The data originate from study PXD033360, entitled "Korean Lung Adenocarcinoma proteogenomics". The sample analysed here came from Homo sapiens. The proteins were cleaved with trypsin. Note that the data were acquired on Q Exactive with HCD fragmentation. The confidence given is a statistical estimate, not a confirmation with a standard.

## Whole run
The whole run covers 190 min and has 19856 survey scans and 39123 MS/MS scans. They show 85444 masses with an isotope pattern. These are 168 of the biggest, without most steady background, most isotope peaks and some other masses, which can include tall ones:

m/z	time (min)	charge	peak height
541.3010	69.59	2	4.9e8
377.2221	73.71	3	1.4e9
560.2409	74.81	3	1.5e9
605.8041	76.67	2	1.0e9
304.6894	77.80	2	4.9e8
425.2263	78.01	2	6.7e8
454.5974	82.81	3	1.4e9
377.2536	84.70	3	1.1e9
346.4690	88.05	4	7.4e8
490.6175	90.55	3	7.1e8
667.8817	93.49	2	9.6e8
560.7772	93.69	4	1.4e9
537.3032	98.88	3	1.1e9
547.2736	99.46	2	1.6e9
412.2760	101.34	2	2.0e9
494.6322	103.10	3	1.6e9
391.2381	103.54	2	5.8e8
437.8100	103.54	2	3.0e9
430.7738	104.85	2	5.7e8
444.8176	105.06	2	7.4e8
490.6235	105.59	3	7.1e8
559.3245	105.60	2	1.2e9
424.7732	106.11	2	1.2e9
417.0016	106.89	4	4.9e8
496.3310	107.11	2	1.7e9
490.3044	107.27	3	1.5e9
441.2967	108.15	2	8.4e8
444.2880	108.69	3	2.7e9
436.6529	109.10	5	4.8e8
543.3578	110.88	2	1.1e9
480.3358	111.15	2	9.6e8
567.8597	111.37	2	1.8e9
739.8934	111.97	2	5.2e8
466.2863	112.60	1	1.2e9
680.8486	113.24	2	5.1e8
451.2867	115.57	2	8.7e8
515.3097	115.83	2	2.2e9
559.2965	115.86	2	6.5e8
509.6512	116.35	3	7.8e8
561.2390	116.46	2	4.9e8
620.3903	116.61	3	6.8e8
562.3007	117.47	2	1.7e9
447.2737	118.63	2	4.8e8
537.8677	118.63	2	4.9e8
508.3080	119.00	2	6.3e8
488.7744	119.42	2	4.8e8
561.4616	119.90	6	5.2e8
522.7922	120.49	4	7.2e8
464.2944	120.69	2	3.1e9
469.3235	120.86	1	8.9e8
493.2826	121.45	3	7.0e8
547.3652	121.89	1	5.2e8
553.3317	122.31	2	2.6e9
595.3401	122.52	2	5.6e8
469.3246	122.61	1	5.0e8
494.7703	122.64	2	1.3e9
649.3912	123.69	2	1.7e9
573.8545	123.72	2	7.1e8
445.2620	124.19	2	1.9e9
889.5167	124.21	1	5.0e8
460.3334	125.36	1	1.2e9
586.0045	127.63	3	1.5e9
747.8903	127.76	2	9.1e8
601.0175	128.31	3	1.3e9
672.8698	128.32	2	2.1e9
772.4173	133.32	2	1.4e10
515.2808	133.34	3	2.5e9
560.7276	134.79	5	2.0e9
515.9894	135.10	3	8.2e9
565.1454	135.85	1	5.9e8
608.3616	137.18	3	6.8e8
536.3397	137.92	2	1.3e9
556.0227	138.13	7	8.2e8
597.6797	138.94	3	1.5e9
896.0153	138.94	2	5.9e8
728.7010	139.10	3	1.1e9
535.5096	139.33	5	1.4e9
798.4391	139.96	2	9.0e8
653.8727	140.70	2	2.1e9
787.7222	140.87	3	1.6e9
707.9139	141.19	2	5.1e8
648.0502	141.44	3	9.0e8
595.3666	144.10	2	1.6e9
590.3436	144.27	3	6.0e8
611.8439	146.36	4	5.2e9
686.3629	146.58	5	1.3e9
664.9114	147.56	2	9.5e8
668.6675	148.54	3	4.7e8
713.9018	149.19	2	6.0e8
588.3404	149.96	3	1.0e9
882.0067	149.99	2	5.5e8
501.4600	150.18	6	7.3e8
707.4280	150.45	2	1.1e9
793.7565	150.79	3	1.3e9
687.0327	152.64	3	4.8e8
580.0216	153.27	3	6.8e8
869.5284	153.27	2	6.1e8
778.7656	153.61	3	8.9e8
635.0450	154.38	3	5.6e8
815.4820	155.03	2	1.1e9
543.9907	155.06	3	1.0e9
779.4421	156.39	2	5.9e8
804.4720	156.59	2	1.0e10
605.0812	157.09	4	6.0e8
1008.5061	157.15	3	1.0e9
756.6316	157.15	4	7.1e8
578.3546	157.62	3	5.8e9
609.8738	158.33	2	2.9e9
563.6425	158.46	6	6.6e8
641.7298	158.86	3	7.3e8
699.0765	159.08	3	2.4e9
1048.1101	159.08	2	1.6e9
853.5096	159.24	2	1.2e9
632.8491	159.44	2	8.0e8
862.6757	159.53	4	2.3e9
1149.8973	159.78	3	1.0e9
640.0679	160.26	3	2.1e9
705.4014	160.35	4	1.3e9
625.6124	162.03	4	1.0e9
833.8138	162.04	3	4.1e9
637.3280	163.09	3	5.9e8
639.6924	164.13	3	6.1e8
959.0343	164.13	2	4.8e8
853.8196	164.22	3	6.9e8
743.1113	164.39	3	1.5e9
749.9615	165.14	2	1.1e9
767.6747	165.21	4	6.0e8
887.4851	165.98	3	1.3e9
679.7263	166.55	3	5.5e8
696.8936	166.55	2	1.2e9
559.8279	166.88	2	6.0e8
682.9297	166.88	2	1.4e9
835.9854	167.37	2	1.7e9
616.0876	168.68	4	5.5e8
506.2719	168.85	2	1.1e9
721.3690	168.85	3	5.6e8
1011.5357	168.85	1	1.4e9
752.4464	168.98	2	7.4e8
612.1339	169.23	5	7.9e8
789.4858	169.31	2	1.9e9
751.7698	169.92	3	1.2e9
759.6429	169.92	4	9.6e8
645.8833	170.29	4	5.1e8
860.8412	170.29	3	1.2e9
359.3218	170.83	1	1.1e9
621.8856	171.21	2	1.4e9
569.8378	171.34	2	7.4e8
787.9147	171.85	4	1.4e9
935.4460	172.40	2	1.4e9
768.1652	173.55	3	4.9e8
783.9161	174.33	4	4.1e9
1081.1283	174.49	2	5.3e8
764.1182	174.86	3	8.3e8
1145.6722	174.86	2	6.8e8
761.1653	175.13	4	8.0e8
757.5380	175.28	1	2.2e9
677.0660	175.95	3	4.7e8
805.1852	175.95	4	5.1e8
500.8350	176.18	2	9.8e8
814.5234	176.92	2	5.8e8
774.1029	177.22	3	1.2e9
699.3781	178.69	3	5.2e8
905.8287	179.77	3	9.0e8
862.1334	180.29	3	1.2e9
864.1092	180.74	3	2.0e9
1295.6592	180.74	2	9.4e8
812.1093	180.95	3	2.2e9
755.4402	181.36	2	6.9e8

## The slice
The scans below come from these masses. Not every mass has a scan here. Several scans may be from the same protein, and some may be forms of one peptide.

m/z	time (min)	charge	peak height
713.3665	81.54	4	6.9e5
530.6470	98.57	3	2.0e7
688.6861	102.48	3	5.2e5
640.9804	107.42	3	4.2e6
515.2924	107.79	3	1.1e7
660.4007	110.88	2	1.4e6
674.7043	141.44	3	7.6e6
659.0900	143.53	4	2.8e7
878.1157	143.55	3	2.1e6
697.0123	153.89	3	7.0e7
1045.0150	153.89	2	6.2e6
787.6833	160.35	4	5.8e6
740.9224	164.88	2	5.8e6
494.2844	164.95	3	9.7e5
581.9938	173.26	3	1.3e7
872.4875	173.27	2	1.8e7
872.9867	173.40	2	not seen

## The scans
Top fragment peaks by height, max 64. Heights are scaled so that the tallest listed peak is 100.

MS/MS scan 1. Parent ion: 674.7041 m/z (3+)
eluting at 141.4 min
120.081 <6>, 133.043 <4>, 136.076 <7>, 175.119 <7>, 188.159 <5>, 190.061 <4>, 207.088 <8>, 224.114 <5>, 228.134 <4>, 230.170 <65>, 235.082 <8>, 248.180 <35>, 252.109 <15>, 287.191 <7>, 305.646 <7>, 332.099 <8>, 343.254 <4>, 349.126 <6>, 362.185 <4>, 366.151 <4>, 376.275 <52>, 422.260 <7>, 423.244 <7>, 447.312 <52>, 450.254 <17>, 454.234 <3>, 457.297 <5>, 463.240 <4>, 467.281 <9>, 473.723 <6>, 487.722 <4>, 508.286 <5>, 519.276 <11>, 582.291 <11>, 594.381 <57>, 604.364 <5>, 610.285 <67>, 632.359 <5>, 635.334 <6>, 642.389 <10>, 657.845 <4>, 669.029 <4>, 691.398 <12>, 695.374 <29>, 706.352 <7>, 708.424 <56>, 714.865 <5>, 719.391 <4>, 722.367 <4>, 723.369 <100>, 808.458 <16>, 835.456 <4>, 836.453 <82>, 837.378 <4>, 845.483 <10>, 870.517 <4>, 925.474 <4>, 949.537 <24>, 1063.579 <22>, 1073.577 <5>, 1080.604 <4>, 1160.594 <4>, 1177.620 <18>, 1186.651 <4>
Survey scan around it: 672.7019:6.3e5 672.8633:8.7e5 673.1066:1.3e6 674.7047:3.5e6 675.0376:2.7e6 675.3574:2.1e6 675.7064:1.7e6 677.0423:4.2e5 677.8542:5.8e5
Matched peaks: 120.081 = imm F, 133.043 = imm C(cam), 136.076 = imm Y, 224.114 = internal-NH-CO, 228.134 = internal-IN, 230.170 = intact tag, 252.109 = internal-NH, 287.191 = b1, 366.151 = internal-NNH, 376.275 = y1, 422.260 = a2, 423.244 = y5^2, 447.312 = y2, 450.254 = b2, 582.291 = a3, 594.381 = y3, 610.285 = b3, 657.845 = b9^2, 669.029 = prec-NH3^3, 691.398 = y4-NH3, 695.374 = a4, 706.352 = b10-NH3^2, 708.424 = y4, 714.865 = b10^2, 723.369 = b4, 808.458 = a5, 836.453 = b5, 845.483 = y5, 949.537 = b6, 1063.579 = b7, 1073.577 = y7, 1160.594 = b8-NH3, 1177.620 = b8, 1186.651 = y8
Shortlist:
1) [TMT6plex]-GYC[Carbamidomethyl]LIINNHNFAK[TMT6plex]	0.99
From: Caspase-8 (CASP8, Q14790)

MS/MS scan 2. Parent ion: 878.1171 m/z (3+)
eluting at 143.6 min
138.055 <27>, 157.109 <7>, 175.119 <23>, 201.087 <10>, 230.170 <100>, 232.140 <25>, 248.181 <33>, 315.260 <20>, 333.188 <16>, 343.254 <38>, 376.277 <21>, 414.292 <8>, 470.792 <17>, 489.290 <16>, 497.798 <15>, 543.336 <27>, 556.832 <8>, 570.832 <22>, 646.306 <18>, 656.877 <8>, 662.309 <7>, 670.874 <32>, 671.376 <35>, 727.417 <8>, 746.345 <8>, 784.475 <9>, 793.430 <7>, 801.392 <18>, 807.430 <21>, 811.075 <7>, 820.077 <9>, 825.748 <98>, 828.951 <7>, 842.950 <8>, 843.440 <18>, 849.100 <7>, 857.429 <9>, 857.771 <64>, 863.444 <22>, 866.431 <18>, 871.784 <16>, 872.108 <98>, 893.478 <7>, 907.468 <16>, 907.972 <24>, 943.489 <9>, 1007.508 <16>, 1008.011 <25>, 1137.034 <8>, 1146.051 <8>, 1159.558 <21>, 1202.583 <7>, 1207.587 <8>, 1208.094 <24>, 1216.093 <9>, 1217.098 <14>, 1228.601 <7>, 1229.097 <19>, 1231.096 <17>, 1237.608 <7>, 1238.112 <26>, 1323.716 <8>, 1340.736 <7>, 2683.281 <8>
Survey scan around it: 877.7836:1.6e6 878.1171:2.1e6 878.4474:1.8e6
Matched peaks: 157.109 = y1-H2O, 175.119 = y1, 201.087 = internal-AE, 230.170 = intact tag, 232.140 = y2, 315.260 = a1, 343.254 = b1, 414.292 = b2, 470.792 = b6^2, 489.290 = y4, 497.798 = b7-NH3^2, 543.336 = b3, 570.832 = b8^2, 646.306 = y11^2, 670.874 = b10^2, 671.376 = b10^2 13C, 727.417 = b11^2, 746.345 = y13^2, 784.475 = b5, 801.392 = y7-NH3, 807.430 = b12^2, 842.950 = b13^2, 871.784 = prec-H2O^3, 872.108 = prec-NH3^3, 907.468 = b14^2, 907.972 = b14^2 13C, 1007.508 = b16^2, 1008.011 = b16^2 13C, 1323.716 = b10-NH3, 1340.736 = b10
Shortlist:
1) [TMT6plex]-LAEQLRAEAELC[Carbamidomethyl]AEAEETRGR as its M+1 isotope	0.99
From: Myosin-14 (MYH14, Q7Z406)

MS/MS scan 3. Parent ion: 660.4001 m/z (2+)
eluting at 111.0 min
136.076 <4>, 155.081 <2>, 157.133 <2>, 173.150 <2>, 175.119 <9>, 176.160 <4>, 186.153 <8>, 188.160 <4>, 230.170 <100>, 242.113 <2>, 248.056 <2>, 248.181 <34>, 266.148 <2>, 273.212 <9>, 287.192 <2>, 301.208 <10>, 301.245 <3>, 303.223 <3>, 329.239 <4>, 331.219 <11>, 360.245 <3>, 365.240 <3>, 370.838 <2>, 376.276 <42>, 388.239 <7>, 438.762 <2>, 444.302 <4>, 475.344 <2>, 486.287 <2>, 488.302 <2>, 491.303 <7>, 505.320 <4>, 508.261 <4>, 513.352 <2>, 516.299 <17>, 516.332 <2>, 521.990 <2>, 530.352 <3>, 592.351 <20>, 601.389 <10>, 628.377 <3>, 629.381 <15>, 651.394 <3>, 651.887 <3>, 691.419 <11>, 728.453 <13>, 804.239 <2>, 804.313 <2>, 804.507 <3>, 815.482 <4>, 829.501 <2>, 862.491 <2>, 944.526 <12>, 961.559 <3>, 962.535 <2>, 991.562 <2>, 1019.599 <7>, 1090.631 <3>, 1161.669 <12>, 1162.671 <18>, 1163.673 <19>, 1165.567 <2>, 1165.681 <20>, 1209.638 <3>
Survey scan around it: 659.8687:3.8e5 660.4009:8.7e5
Matched peaks: 230.170 = intact tag, 273.212 = a1, 301.208 = b1, 360.245 = a2, 376.276 = y1, 388.239 = b2, 488.302 = a3, 505.320 = y2, 516.299 = b3, 592.351 = y3, 601.389 = a4, 629.381 = b4, 651.394 = prec-H2O^2, 651.887 = prec-NH3^2, 691.419 = y4, 728.453 = b5, 804.507 = y5, 815.482 = b6, 944.526 = b7, 1019.599 = y7
Shortlist:
1) [TMT6plex]-ASQLVSEK[TMT6plex]	0.99
From: Endophilin-A2 (SH3GL1, Q99961)

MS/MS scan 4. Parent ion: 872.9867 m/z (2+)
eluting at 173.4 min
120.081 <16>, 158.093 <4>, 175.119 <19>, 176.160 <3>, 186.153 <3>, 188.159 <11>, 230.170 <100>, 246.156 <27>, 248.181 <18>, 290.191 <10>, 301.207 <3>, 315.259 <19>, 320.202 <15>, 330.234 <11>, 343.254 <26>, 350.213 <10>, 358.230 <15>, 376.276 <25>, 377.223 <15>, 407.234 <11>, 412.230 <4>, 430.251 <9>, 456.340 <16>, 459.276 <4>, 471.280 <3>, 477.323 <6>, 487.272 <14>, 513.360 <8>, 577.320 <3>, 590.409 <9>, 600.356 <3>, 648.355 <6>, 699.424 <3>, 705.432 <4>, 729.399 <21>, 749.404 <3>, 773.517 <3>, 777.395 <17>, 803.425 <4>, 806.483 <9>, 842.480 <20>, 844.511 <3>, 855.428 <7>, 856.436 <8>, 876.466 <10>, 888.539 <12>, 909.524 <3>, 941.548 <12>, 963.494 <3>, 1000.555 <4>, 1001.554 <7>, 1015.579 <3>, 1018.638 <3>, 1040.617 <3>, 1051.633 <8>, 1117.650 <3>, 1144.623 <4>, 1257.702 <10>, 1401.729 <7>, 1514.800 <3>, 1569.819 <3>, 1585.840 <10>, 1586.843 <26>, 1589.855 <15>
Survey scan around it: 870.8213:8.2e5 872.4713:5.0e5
Matched peaks: 158.093 = y1-NH3, 175.119 = y1, 230.170 = intact tag, 246.156 = y2, 330.234 = a1, 358.230 = b1, 459.276 = a2, 487.272 = b2, 600.356 = b3, 729.399 = b4, 803.425 = y7, 842.480 = b5, 941.548 = b6, 1015.579 = y9, 1040.617 = b7, 1144.623 = y10, 1257.702 = y11
Shortlist:
1) [TMT6plex]-QELELVVSELEAR as its M+1 isotope	0.99
From: Myosin-14 (MYH14, Q7Z406)

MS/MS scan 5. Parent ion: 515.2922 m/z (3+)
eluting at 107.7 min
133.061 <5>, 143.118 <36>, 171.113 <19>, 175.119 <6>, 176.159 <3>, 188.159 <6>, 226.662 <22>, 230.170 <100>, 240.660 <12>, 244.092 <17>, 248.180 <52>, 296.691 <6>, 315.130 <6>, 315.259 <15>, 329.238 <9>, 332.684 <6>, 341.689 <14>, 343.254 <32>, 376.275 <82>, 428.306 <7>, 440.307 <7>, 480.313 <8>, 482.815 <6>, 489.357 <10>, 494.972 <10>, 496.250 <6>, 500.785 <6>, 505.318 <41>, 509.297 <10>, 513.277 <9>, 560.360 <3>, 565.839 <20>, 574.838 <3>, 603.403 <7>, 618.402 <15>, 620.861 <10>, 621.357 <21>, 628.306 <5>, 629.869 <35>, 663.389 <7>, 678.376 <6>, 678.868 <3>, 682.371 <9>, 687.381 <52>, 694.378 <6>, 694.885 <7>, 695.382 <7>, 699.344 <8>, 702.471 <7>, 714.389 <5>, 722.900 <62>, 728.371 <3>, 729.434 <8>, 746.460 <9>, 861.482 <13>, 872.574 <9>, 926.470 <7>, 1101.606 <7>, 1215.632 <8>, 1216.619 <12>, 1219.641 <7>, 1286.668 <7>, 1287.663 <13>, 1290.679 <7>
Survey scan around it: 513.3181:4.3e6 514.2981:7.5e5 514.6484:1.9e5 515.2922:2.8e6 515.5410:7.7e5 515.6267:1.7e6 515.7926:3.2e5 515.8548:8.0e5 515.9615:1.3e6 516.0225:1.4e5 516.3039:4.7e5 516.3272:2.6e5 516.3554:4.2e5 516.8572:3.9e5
Matched peaks: 143.118 = a2, 171.113 = b2, 230.170 = intact tag, 244.092 = internal-DQ, 315.130 = internal-ADQ, 376.275 = y1, 500.785 = y6-NH3^2, 505.318 = y2, 509.297 = y6^2, 513.277 = internal-DQLR, 565.839 = y7^2, 618.402 = y3, 620.861 = y8-H2O^2, 621.357 = y8-NH3^2, 629.869 = y8^2, 678.376 = y9-H2O^2, 678.868 = y9-NH3^2, 687.381 = y9^2, 714.389 = y10-NH3^2, 722.900 = y10^2, 729.434 = y4-NH3, 746.460 = y4, 861.482 = y5, 926.470 = b8
Shortlist:
1) VADQLRDQLEK[TMT6plex]	0.99
From: Myosin-14 (MYH14, Q7Z406)

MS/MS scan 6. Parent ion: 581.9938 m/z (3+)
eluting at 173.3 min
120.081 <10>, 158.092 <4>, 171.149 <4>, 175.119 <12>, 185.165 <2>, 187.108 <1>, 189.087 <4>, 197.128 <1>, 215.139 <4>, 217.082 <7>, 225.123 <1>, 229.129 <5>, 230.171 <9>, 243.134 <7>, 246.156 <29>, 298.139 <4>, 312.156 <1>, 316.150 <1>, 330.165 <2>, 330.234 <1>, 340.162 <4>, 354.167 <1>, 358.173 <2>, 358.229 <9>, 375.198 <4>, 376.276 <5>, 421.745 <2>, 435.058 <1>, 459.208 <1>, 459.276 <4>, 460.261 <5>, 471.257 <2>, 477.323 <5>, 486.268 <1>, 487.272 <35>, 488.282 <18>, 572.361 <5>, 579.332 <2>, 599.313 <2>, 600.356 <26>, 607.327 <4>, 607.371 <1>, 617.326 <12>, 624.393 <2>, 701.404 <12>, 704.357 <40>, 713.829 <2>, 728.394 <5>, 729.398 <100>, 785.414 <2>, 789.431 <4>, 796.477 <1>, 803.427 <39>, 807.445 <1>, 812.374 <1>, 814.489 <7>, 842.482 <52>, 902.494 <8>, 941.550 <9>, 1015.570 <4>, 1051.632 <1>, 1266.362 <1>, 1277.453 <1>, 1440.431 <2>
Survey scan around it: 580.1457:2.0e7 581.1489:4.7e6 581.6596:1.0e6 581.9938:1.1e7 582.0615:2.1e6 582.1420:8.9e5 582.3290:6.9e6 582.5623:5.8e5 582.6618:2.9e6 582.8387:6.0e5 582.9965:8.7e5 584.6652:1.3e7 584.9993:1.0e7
Matched peaks: 158.092 = y1-NH3, 175.119 = y1, 187.108 = internal-VS, 189.087 = internal-SE-CO, 215.139 = internal-EL-CO, 217.082 = internal-SE, 225.123 = internal-EL-H2O, 229.129 = y2-NH3, 230.171 = intact tag, 243.134 = internal-EL, 246.156 = y2, 298.139 = internal-VSE-H2O, 312.156 = internal-SEL-H2O, 316.150 = internal-VSE, 330.165 = internal-SEL, 330.234 = a1, 358.173 = y3-NH3, 358.229 = b1, 375.198 = y3, 459.208 = internal-SELE, 459.276 = a2, 471.257 = y4-NH3, 487.272 = b2, 488.282 = y4, 572.361 = a3, 599.313 = y5-H2O, 600.356 = b3, 617.326 = y5, 701.404 = a4, 704.357 = y6, 729.398 = b4, 785.414 = y7-H2O, 803.427 = y7, 814.489 = a5, 842.482 = b5, 902.494 = y8, 941.550 = b6, 1015.570 = y9
Shortlist:
1) [TMT6plex]-QELELVVSELEAR	0.99
From: Myosin-14 (MYH14, Q7Z406)

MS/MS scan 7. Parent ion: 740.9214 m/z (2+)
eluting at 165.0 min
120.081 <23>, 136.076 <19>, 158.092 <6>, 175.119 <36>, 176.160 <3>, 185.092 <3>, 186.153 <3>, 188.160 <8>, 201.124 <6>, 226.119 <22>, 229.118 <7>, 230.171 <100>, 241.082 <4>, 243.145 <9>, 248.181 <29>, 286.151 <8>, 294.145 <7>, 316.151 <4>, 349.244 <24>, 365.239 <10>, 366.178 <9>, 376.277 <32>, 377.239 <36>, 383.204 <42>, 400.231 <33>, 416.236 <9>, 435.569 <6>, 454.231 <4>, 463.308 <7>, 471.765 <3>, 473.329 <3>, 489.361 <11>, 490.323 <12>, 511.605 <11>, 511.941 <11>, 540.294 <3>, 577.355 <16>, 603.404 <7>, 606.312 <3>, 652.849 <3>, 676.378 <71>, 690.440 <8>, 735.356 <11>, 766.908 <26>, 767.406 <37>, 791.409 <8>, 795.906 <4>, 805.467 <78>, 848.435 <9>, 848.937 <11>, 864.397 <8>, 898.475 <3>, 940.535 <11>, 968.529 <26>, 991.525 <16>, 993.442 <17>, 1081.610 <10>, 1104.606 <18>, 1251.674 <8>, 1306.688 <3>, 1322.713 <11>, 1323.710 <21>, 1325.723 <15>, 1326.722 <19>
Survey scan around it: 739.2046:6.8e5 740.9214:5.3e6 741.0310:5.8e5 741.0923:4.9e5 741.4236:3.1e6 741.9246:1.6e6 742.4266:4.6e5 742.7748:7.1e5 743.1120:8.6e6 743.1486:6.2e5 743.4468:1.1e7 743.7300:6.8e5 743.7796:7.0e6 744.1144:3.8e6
Matched peaks: 120.081 = imm F, 136.076 = imm Y, 158.092 = y1-NH3, 175.119 = y1, 201.124 = internal-LS, 226.119 = internal-PQ, 229.118 = internal-LD, 230.171 = intact tag, 286.151 = y2-NH3, 316.151 = internal-SLD, 349.244 = a1, 377.239 = b1, 383.204 = y3-NH3, 400.231 = y3, 490.323 = b2, 577.355 = b3, 676.378 = y5, 690.440 = b4, 791.409 = y6, 805.467 = b5, 940.535 = a6, 968.529 = b6, 991.525 = y8, 1081.610 = b7, 1104.606 = y9
Shortlist:
1) [TMT6plex]-FLSLDYIPQR	0.99
From: Caspase-8 (CASP8, Q14790)

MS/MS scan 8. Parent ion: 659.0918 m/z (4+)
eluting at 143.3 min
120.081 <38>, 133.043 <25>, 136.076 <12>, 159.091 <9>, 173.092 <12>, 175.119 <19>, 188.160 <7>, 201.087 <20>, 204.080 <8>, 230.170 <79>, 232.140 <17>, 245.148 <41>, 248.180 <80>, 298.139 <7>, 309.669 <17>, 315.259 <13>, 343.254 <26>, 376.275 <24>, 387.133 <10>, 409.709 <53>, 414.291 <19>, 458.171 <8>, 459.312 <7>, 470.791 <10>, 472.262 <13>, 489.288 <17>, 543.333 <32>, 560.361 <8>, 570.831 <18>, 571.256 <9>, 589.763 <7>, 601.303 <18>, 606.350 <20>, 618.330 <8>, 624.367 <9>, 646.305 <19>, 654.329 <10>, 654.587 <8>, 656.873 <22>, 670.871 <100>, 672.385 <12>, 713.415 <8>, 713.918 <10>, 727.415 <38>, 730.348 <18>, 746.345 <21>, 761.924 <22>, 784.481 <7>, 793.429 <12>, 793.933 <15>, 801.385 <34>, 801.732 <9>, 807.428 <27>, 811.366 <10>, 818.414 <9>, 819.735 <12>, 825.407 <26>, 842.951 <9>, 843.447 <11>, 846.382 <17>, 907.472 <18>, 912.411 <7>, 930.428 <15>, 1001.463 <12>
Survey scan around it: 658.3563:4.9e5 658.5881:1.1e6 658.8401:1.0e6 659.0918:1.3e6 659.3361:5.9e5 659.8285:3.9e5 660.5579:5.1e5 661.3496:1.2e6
Matched peaks: 133.043 = imm C(cam), 173.092 = internal-AE-CO, 175.119 = y1, 201.087 = internal-AE, 230.170 = intact tag, 232.140 = y2, 245.148 = y4^2, 309.669 = y5^2, 315.259 = a1, 343.254 = b1, 409.709 = y7^2, 414.291 = b2, 470.791 = b6^2, 472.262 = y4-NH3, 489.288 = y4, 543.333 = b3, 570.831 = b8^2, 589.763 = y10^2, 601.303 = y5-NH3, 606.350 = b9^2, 618.330 = y5, 646.305 = y11^2, 670.871 = b10^2, 727.415 = b11^2, 730.348 = y6-NH3, 746.345 = y13^2, 784.481 = b5, 801.385 = y7-NH3, 807.428 = b12^2, 818.414 = y7, 842.951 = b13^2, 843.447 = b13^2 13C, 846.382 = y15^2, 907.472 = b14^2, 930.428 = y8-NH3, 1001.463 = y9-NH3
Shortlist:
1) [TMT6plex]-LAEQLRAEAELC[Carbamidomethyl]AEAEETRGR as its M+2 isotope	0.99
From: Myosin-14 (MYH14, Q7Z406)

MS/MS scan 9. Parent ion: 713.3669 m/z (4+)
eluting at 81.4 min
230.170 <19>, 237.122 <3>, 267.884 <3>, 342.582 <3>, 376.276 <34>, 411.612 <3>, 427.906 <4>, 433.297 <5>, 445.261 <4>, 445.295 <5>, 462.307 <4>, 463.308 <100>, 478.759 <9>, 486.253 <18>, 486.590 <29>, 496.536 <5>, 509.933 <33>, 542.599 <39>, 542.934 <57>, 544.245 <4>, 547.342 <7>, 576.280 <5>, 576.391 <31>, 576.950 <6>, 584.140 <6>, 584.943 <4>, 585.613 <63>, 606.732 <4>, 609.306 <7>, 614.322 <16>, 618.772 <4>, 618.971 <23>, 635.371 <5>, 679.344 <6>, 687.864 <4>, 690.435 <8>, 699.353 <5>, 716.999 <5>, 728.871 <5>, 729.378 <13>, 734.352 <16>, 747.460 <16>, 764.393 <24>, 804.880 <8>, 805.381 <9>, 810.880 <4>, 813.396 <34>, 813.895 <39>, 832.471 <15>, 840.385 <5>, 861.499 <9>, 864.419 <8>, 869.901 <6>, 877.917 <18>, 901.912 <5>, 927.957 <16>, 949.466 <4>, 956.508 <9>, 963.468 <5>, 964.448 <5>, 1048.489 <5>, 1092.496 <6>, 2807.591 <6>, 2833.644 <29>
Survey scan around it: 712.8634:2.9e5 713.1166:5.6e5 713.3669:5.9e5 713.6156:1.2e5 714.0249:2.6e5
Matched peaks: 230.170 = intact tag, 376.276 = y1, 445.295 = y2-H2O, 463.308 = y2, 478.759 = b6^2, 576.391 = y3, 614.322 = b8^2, 690.435 = y4, 747.460 = y5, 861.499 = y6, 956.508 = b6
Shortlist:
1) [TMT6plex]-RQAQQDRDEM[Oxidation]ADEVANGNLSK[TMT6plex] as its M+1 isotope	0.90
From: Myosin-14 (MYH14, Q7Z406)

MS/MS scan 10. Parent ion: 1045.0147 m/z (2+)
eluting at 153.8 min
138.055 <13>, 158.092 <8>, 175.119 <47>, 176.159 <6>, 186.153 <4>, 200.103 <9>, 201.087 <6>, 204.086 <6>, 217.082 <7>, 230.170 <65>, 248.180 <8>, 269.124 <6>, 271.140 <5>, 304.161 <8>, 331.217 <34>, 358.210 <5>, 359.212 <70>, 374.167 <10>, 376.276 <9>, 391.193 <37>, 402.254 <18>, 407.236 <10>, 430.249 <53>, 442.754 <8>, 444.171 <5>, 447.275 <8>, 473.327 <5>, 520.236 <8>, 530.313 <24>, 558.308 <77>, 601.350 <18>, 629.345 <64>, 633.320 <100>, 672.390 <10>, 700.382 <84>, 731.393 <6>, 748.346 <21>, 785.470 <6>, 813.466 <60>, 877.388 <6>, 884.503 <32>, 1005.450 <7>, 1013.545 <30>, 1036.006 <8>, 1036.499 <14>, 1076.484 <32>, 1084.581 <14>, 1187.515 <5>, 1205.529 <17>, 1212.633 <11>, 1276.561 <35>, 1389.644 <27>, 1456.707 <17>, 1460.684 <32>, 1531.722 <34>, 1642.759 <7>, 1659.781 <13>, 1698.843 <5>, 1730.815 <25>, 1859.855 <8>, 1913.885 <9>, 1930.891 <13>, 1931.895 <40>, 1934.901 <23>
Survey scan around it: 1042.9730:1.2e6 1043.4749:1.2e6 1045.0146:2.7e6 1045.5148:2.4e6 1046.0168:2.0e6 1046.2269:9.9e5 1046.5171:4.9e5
Matched peaks: 158.092 = y1-NH3, 175.119 = y1, 200.103 = internal-AQ, 201.087 = internal-AE, 217.082 = internal-ES, 230.170 = intact tag, 271.140 = internal-AQA, 304.161 = y2, 331.217 = a1, 359.212 = b1, 374.167 = y3-NH3, 391.193 = y3, 402.254 = a2, 430.249 = b2, 444.171 = internal-AQED, 520.236 = y4, 530.313 = a3, 558.308 = b3, 601.350 = a4, 629.345 = b4, 633.320 = y5, 672.390 = a5, 700.382 = b5, 748.346 = y6, 785.470 = a6, 813.466 = b6, 877.388 = y7, 884.503 = b7, 1005.450 = y8, 1013.545 = b8, 1036.006 = prec-H2O^2, 1036.499 = prec-NH3^2, 1076.484 = y9, 1084.581 = b9, 1187.515 = y10-H2O, 1205.529 = y10, 1212.633 = b10, 1276.561 = y11, 1389.644 = y12, 1456.707 = b12, 1460.684 = y13, 1531.722 = y14, 1642.759 = y15-NH3, 1659.781 = y15, 1698.843 = b14, 1730.815 = y16
Shortlist:
1) [TMT6plex]-EAQAALAEAQEDLESER	0.99
From: Myosin-14 (MYH14, Q7Z406)

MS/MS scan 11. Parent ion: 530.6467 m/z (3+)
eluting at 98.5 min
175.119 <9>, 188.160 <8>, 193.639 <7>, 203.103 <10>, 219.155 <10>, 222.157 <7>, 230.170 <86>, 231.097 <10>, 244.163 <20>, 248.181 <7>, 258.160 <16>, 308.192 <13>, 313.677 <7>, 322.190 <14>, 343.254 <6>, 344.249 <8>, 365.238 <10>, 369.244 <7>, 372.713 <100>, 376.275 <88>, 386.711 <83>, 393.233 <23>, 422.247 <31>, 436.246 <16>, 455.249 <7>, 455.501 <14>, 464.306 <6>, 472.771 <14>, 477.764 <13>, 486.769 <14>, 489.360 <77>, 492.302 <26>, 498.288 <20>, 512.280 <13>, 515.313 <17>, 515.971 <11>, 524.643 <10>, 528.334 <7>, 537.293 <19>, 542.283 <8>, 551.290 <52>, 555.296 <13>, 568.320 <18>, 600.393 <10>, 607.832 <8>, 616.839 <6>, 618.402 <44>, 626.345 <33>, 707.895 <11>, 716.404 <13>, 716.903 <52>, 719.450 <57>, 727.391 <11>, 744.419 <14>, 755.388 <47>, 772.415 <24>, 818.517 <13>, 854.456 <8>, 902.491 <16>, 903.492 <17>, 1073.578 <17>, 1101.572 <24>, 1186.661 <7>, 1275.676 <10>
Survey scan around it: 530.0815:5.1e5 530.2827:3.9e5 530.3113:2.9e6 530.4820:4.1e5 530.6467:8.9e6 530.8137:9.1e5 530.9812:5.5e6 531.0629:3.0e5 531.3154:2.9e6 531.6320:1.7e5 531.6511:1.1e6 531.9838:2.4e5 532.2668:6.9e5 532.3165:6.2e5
Matched peaks: 193.639 = b1^2, 203.103 = internal-TE-CO, 230.170 = intact tag, 231.097 = internal-TE, 258.160 = b2^2, 313.677 = b3-NH3^2, 322.190 = b3^2, 376.275 = y1, 386.711 = b4^2, 436.246 = b5^2, 477.764 = b6-H2O^2, 486.769 = b6^2, 489.360 = y2, 498.288 = b2-NH3, 515.313 = b2, 524.643 = prec-H2O^3, 542.283 = b7-H2O^2, 551.290 = b7^2, 600.393 = y3-H2O, 607.832 = b8^2, 618.402 = y3, 626.345 = b3-NH3, 719.450 = y4, 744.419 = a4, 755.388 = b4-NH3, 772.415 = b4, 818.517 = y5, 854.456 = b5-NH3, 1073.578 = a7, 1101.572 = b7, 1186.661 = y8-H2O
Shortlist:
1) [TMT6plex]-REQEVTELK[TMT6plex]	0.99
From: Myosin-14 (MYH14, Q7Z406)

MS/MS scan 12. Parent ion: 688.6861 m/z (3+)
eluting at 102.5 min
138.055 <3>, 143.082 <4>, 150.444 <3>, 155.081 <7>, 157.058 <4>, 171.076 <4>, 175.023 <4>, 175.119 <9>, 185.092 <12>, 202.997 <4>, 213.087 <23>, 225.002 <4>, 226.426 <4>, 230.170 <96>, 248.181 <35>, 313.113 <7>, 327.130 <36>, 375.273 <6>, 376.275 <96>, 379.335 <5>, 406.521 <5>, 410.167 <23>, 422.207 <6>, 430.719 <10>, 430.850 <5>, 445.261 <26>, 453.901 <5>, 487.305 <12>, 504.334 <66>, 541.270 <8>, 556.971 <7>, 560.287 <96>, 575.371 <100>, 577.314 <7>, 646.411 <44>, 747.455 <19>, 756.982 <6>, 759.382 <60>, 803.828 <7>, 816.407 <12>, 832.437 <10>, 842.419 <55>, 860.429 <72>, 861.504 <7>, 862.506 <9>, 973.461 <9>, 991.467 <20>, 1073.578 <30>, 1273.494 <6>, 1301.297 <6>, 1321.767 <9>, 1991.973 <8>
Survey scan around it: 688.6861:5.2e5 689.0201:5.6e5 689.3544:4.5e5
Matched peaks: 143.082 = internal-AA, 185.092 = internal-PD-CO, 213.087 = internal-PD, 230.170 = intact tag, 327.130 = internal-PDN, 376.275 = y1, 445.261 = b2, 487.305 = y2-NH3, 504.334 = y2, 560.287 = b3, 575.371 = y3, 646.411 = y4, 747.455 = y5, 759.382 = b5, 832.437 = a6, 842.419 = b6-H2O, 860.429 = b6, 861.504 = y6, 973.461 = b7-H2O, 991.467 = b7, 1073.578 = y8
Shortlist:
1) [TMT6plex]-NTDQATMPDNTAAQK[TMT6plex]	0.99
From: Myosin-14 (MYH14, Q7Z406)

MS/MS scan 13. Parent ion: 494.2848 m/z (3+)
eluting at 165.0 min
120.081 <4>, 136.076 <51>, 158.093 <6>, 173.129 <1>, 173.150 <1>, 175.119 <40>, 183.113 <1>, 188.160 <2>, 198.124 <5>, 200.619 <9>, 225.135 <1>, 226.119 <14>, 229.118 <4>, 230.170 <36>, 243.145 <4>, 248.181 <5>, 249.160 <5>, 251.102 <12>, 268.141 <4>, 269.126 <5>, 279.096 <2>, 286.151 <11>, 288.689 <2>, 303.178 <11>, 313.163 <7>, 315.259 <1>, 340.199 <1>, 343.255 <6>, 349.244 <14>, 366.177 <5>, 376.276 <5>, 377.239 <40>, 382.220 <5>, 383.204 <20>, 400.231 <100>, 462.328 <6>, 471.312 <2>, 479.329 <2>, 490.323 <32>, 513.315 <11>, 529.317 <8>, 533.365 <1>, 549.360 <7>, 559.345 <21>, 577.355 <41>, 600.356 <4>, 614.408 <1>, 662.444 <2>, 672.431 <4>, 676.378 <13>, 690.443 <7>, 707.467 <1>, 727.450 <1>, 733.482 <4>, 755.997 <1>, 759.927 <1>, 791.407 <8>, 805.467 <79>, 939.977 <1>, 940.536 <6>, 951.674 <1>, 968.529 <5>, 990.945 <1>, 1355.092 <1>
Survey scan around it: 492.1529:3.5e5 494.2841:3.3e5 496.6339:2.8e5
The same neutral mass as scan 7, in a different charge state and at about the same time. Shared peaks include that scan's b3, b4, b5, b6, y1, y3, y5 and y6.
Matched peaks: 120.081 = imm F, 136.076 = imm Y, 158.093 = y1-NH3, 175.119 = y1, 198.124 = internal-PQ-CO, 200.619 = y3^2, 226.119 = internal-PQ, 229.118 = internal-LD, 230.170 = intact tag, 251.102 = internal-DY-CO, 279.096 = internal-DY, 286.151 = y2-NH3, 303.178 = y2, 349.244 = a1, 377.239 = b1, 382.220 = y3-H2O, 383.204 = y3-NH3, 400.231 = y3, 462.328 = a2, 490.323 = b2, 513.315 = y4, 549.360 = a3, 559.345 = b3-H2O, 577.355 = b3, 662.444 = a4, 672.431 = b4-H2O, 676.378 = y5, 690.443 = b4, 791.407 = y6, 805.467 = b5, 940.536 = a6, 968.529 = b6
Shortlist:
1) [TMT6plex]-FLSLDYIPQR	0.99
From: Caspase-8 (CASP8, Q14790)

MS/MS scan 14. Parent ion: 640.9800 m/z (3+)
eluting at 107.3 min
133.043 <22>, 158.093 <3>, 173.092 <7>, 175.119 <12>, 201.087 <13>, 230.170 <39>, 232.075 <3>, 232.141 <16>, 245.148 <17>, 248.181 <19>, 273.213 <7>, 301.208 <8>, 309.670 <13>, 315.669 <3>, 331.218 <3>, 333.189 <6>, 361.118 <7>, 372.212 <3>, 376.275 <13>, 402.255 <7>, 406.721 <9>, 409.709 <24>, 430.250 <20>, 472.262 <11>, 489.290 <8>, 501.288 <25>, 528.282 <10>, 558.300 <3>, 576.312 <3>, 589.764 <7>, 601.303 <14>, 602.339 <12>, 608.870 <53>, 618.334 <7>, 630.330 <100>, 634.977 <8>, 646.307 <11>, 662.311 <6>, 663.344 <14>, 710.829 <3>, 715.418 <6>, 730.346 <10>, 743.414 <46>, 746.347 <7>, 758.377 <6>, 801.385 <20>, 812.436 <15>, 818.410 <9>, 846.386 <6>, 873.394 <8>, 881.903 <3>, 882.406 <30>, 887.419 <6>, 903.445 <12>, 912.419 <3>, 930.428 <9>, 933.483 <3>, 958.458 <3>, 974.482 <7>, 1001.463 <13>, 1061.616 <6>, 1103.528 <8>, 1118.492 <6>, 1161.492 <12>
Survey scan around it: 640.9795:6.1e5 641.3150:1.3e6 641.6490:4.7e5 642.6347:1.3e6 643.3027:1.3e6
Matched peaks: 133.043 = imm C(cam), 158.093 = y1-NH3, 173.092 = internal-EA-CO, 175.119 = y1, 201.087 = internal-EA, 230.170 = intact tag, 232.075 = internal-C[Carbamidomethyl]A, 232.141 = y2, 245.148 = y4^2, 273.213 = a1, 301.208 = b1, 309.670 = y5^2, 361.118 = internal-C[Carbamidomethyl]AE, 402.255 = a2, 409.709 = y7^2, 430.250 = b2, 472.262 = y4-NH3, 489.290 = y4, 501.288 = b3, 589.764 = y10^2, 601.303 = y5-NH3, 602.339 = a4, 618.334 = y5, 630.330 = b4, 634.977 = prec-H2O^3, 646.307 = y11^2, 710.829 = y12^2, 715.418 = a5, 730.346 = y6-NH3, 743.414 = b5, 746.347 = y13^2, 801.385 = y7-NH3, 818.410 = y7, 903.445 = b6, 930.428 = y8-NH3, 974.482 = b7, 1001.463 = y9-NH3, 1103.528 = b8, 1161.492 = y10-NH3
Shortlist:
1) [TMT6plex]-AEAELC[Carbamidomethyl]AEAEETRGR	0.99
From: Myosin-14 (MYH14, Q7Z406)

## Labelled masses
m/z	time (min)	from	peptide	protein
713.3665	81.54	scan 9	[TMT6plex]-RQAQQDRDEM[Oxidation]ADEVANGNLSK[TMT6plex] as its M+1 isotope	MYH14
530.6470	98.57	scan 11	[TMT6plex]-REQEVTELK[TMT6plex]	MYH14
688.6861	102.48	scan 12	[TMT6plex]-NTDQATMPDNTAAQK[TMT6plex]	MYH14
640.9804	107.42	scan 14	[TMT6plex]-AEAELC[Carbamidomethyl]AEAEETRGR	MYH14
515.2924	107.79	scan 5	VADQLRDQLEK[TMT6plex]	MYH14
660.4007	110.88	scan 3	[TMT6plex]-ASQLVSEK[TMT6plex]	SH3GL1
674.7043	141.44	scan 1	[TMT6plex]-GYC[Carbamidomethyl]LIINNHNFAK[TMT6plex]	CASP8
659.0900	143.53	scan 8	[TMT6plex]-LAEQLRAEAELC[Carbamidomethyl]AEAEETRGR as its M+2 isotope	MYH14
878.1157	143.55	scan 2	[TMT6plex]-LAEQLRAEAELC[Carbamidomethyl]AEAEETRGR as its M+1 isotope	MYH14
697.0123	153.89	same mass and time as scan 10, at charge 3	[TMT6plex]-EAQAALAEAQEDLESER	MYH14
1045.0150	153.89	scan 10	[TMT6plex]-EAQAALAEAQEDLESER	MYH14
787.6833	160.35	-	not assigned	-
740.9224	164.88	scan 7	[TMT6plex]-FLSLDYIPQR	CASP8
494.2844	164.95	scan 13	[TMT6plex]-FLSLDYIPQR	CASP8
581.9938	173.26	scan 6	[TMT6plex]-QELELVVSELEAR	MYH14
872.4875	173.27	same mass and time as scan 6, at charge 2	[TMT6plex]-QELELVVSELEAR	MYH14
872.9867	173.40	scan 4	[TMT6plex]-QELELVVSELEAR as its M+1 isotope	MYH14

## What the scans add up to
- Scans 1, 7 and 13: 2 peptides of Caspase-8 (CASP8, Q14790). These scans cover residues 24-33 and 234-246 of its 479 residues.
- Scans 2, 4, 5, 6, 8, 9, 10, 11, 12 and 14: 8 peptides of Myosin-14 (MYH14, Q7Z406). These scans cover residues 385-399, 909-929, 935-947, 1132-1148, 1189-1197, 1721-1741 and 1881-1891 of its 1995 residues.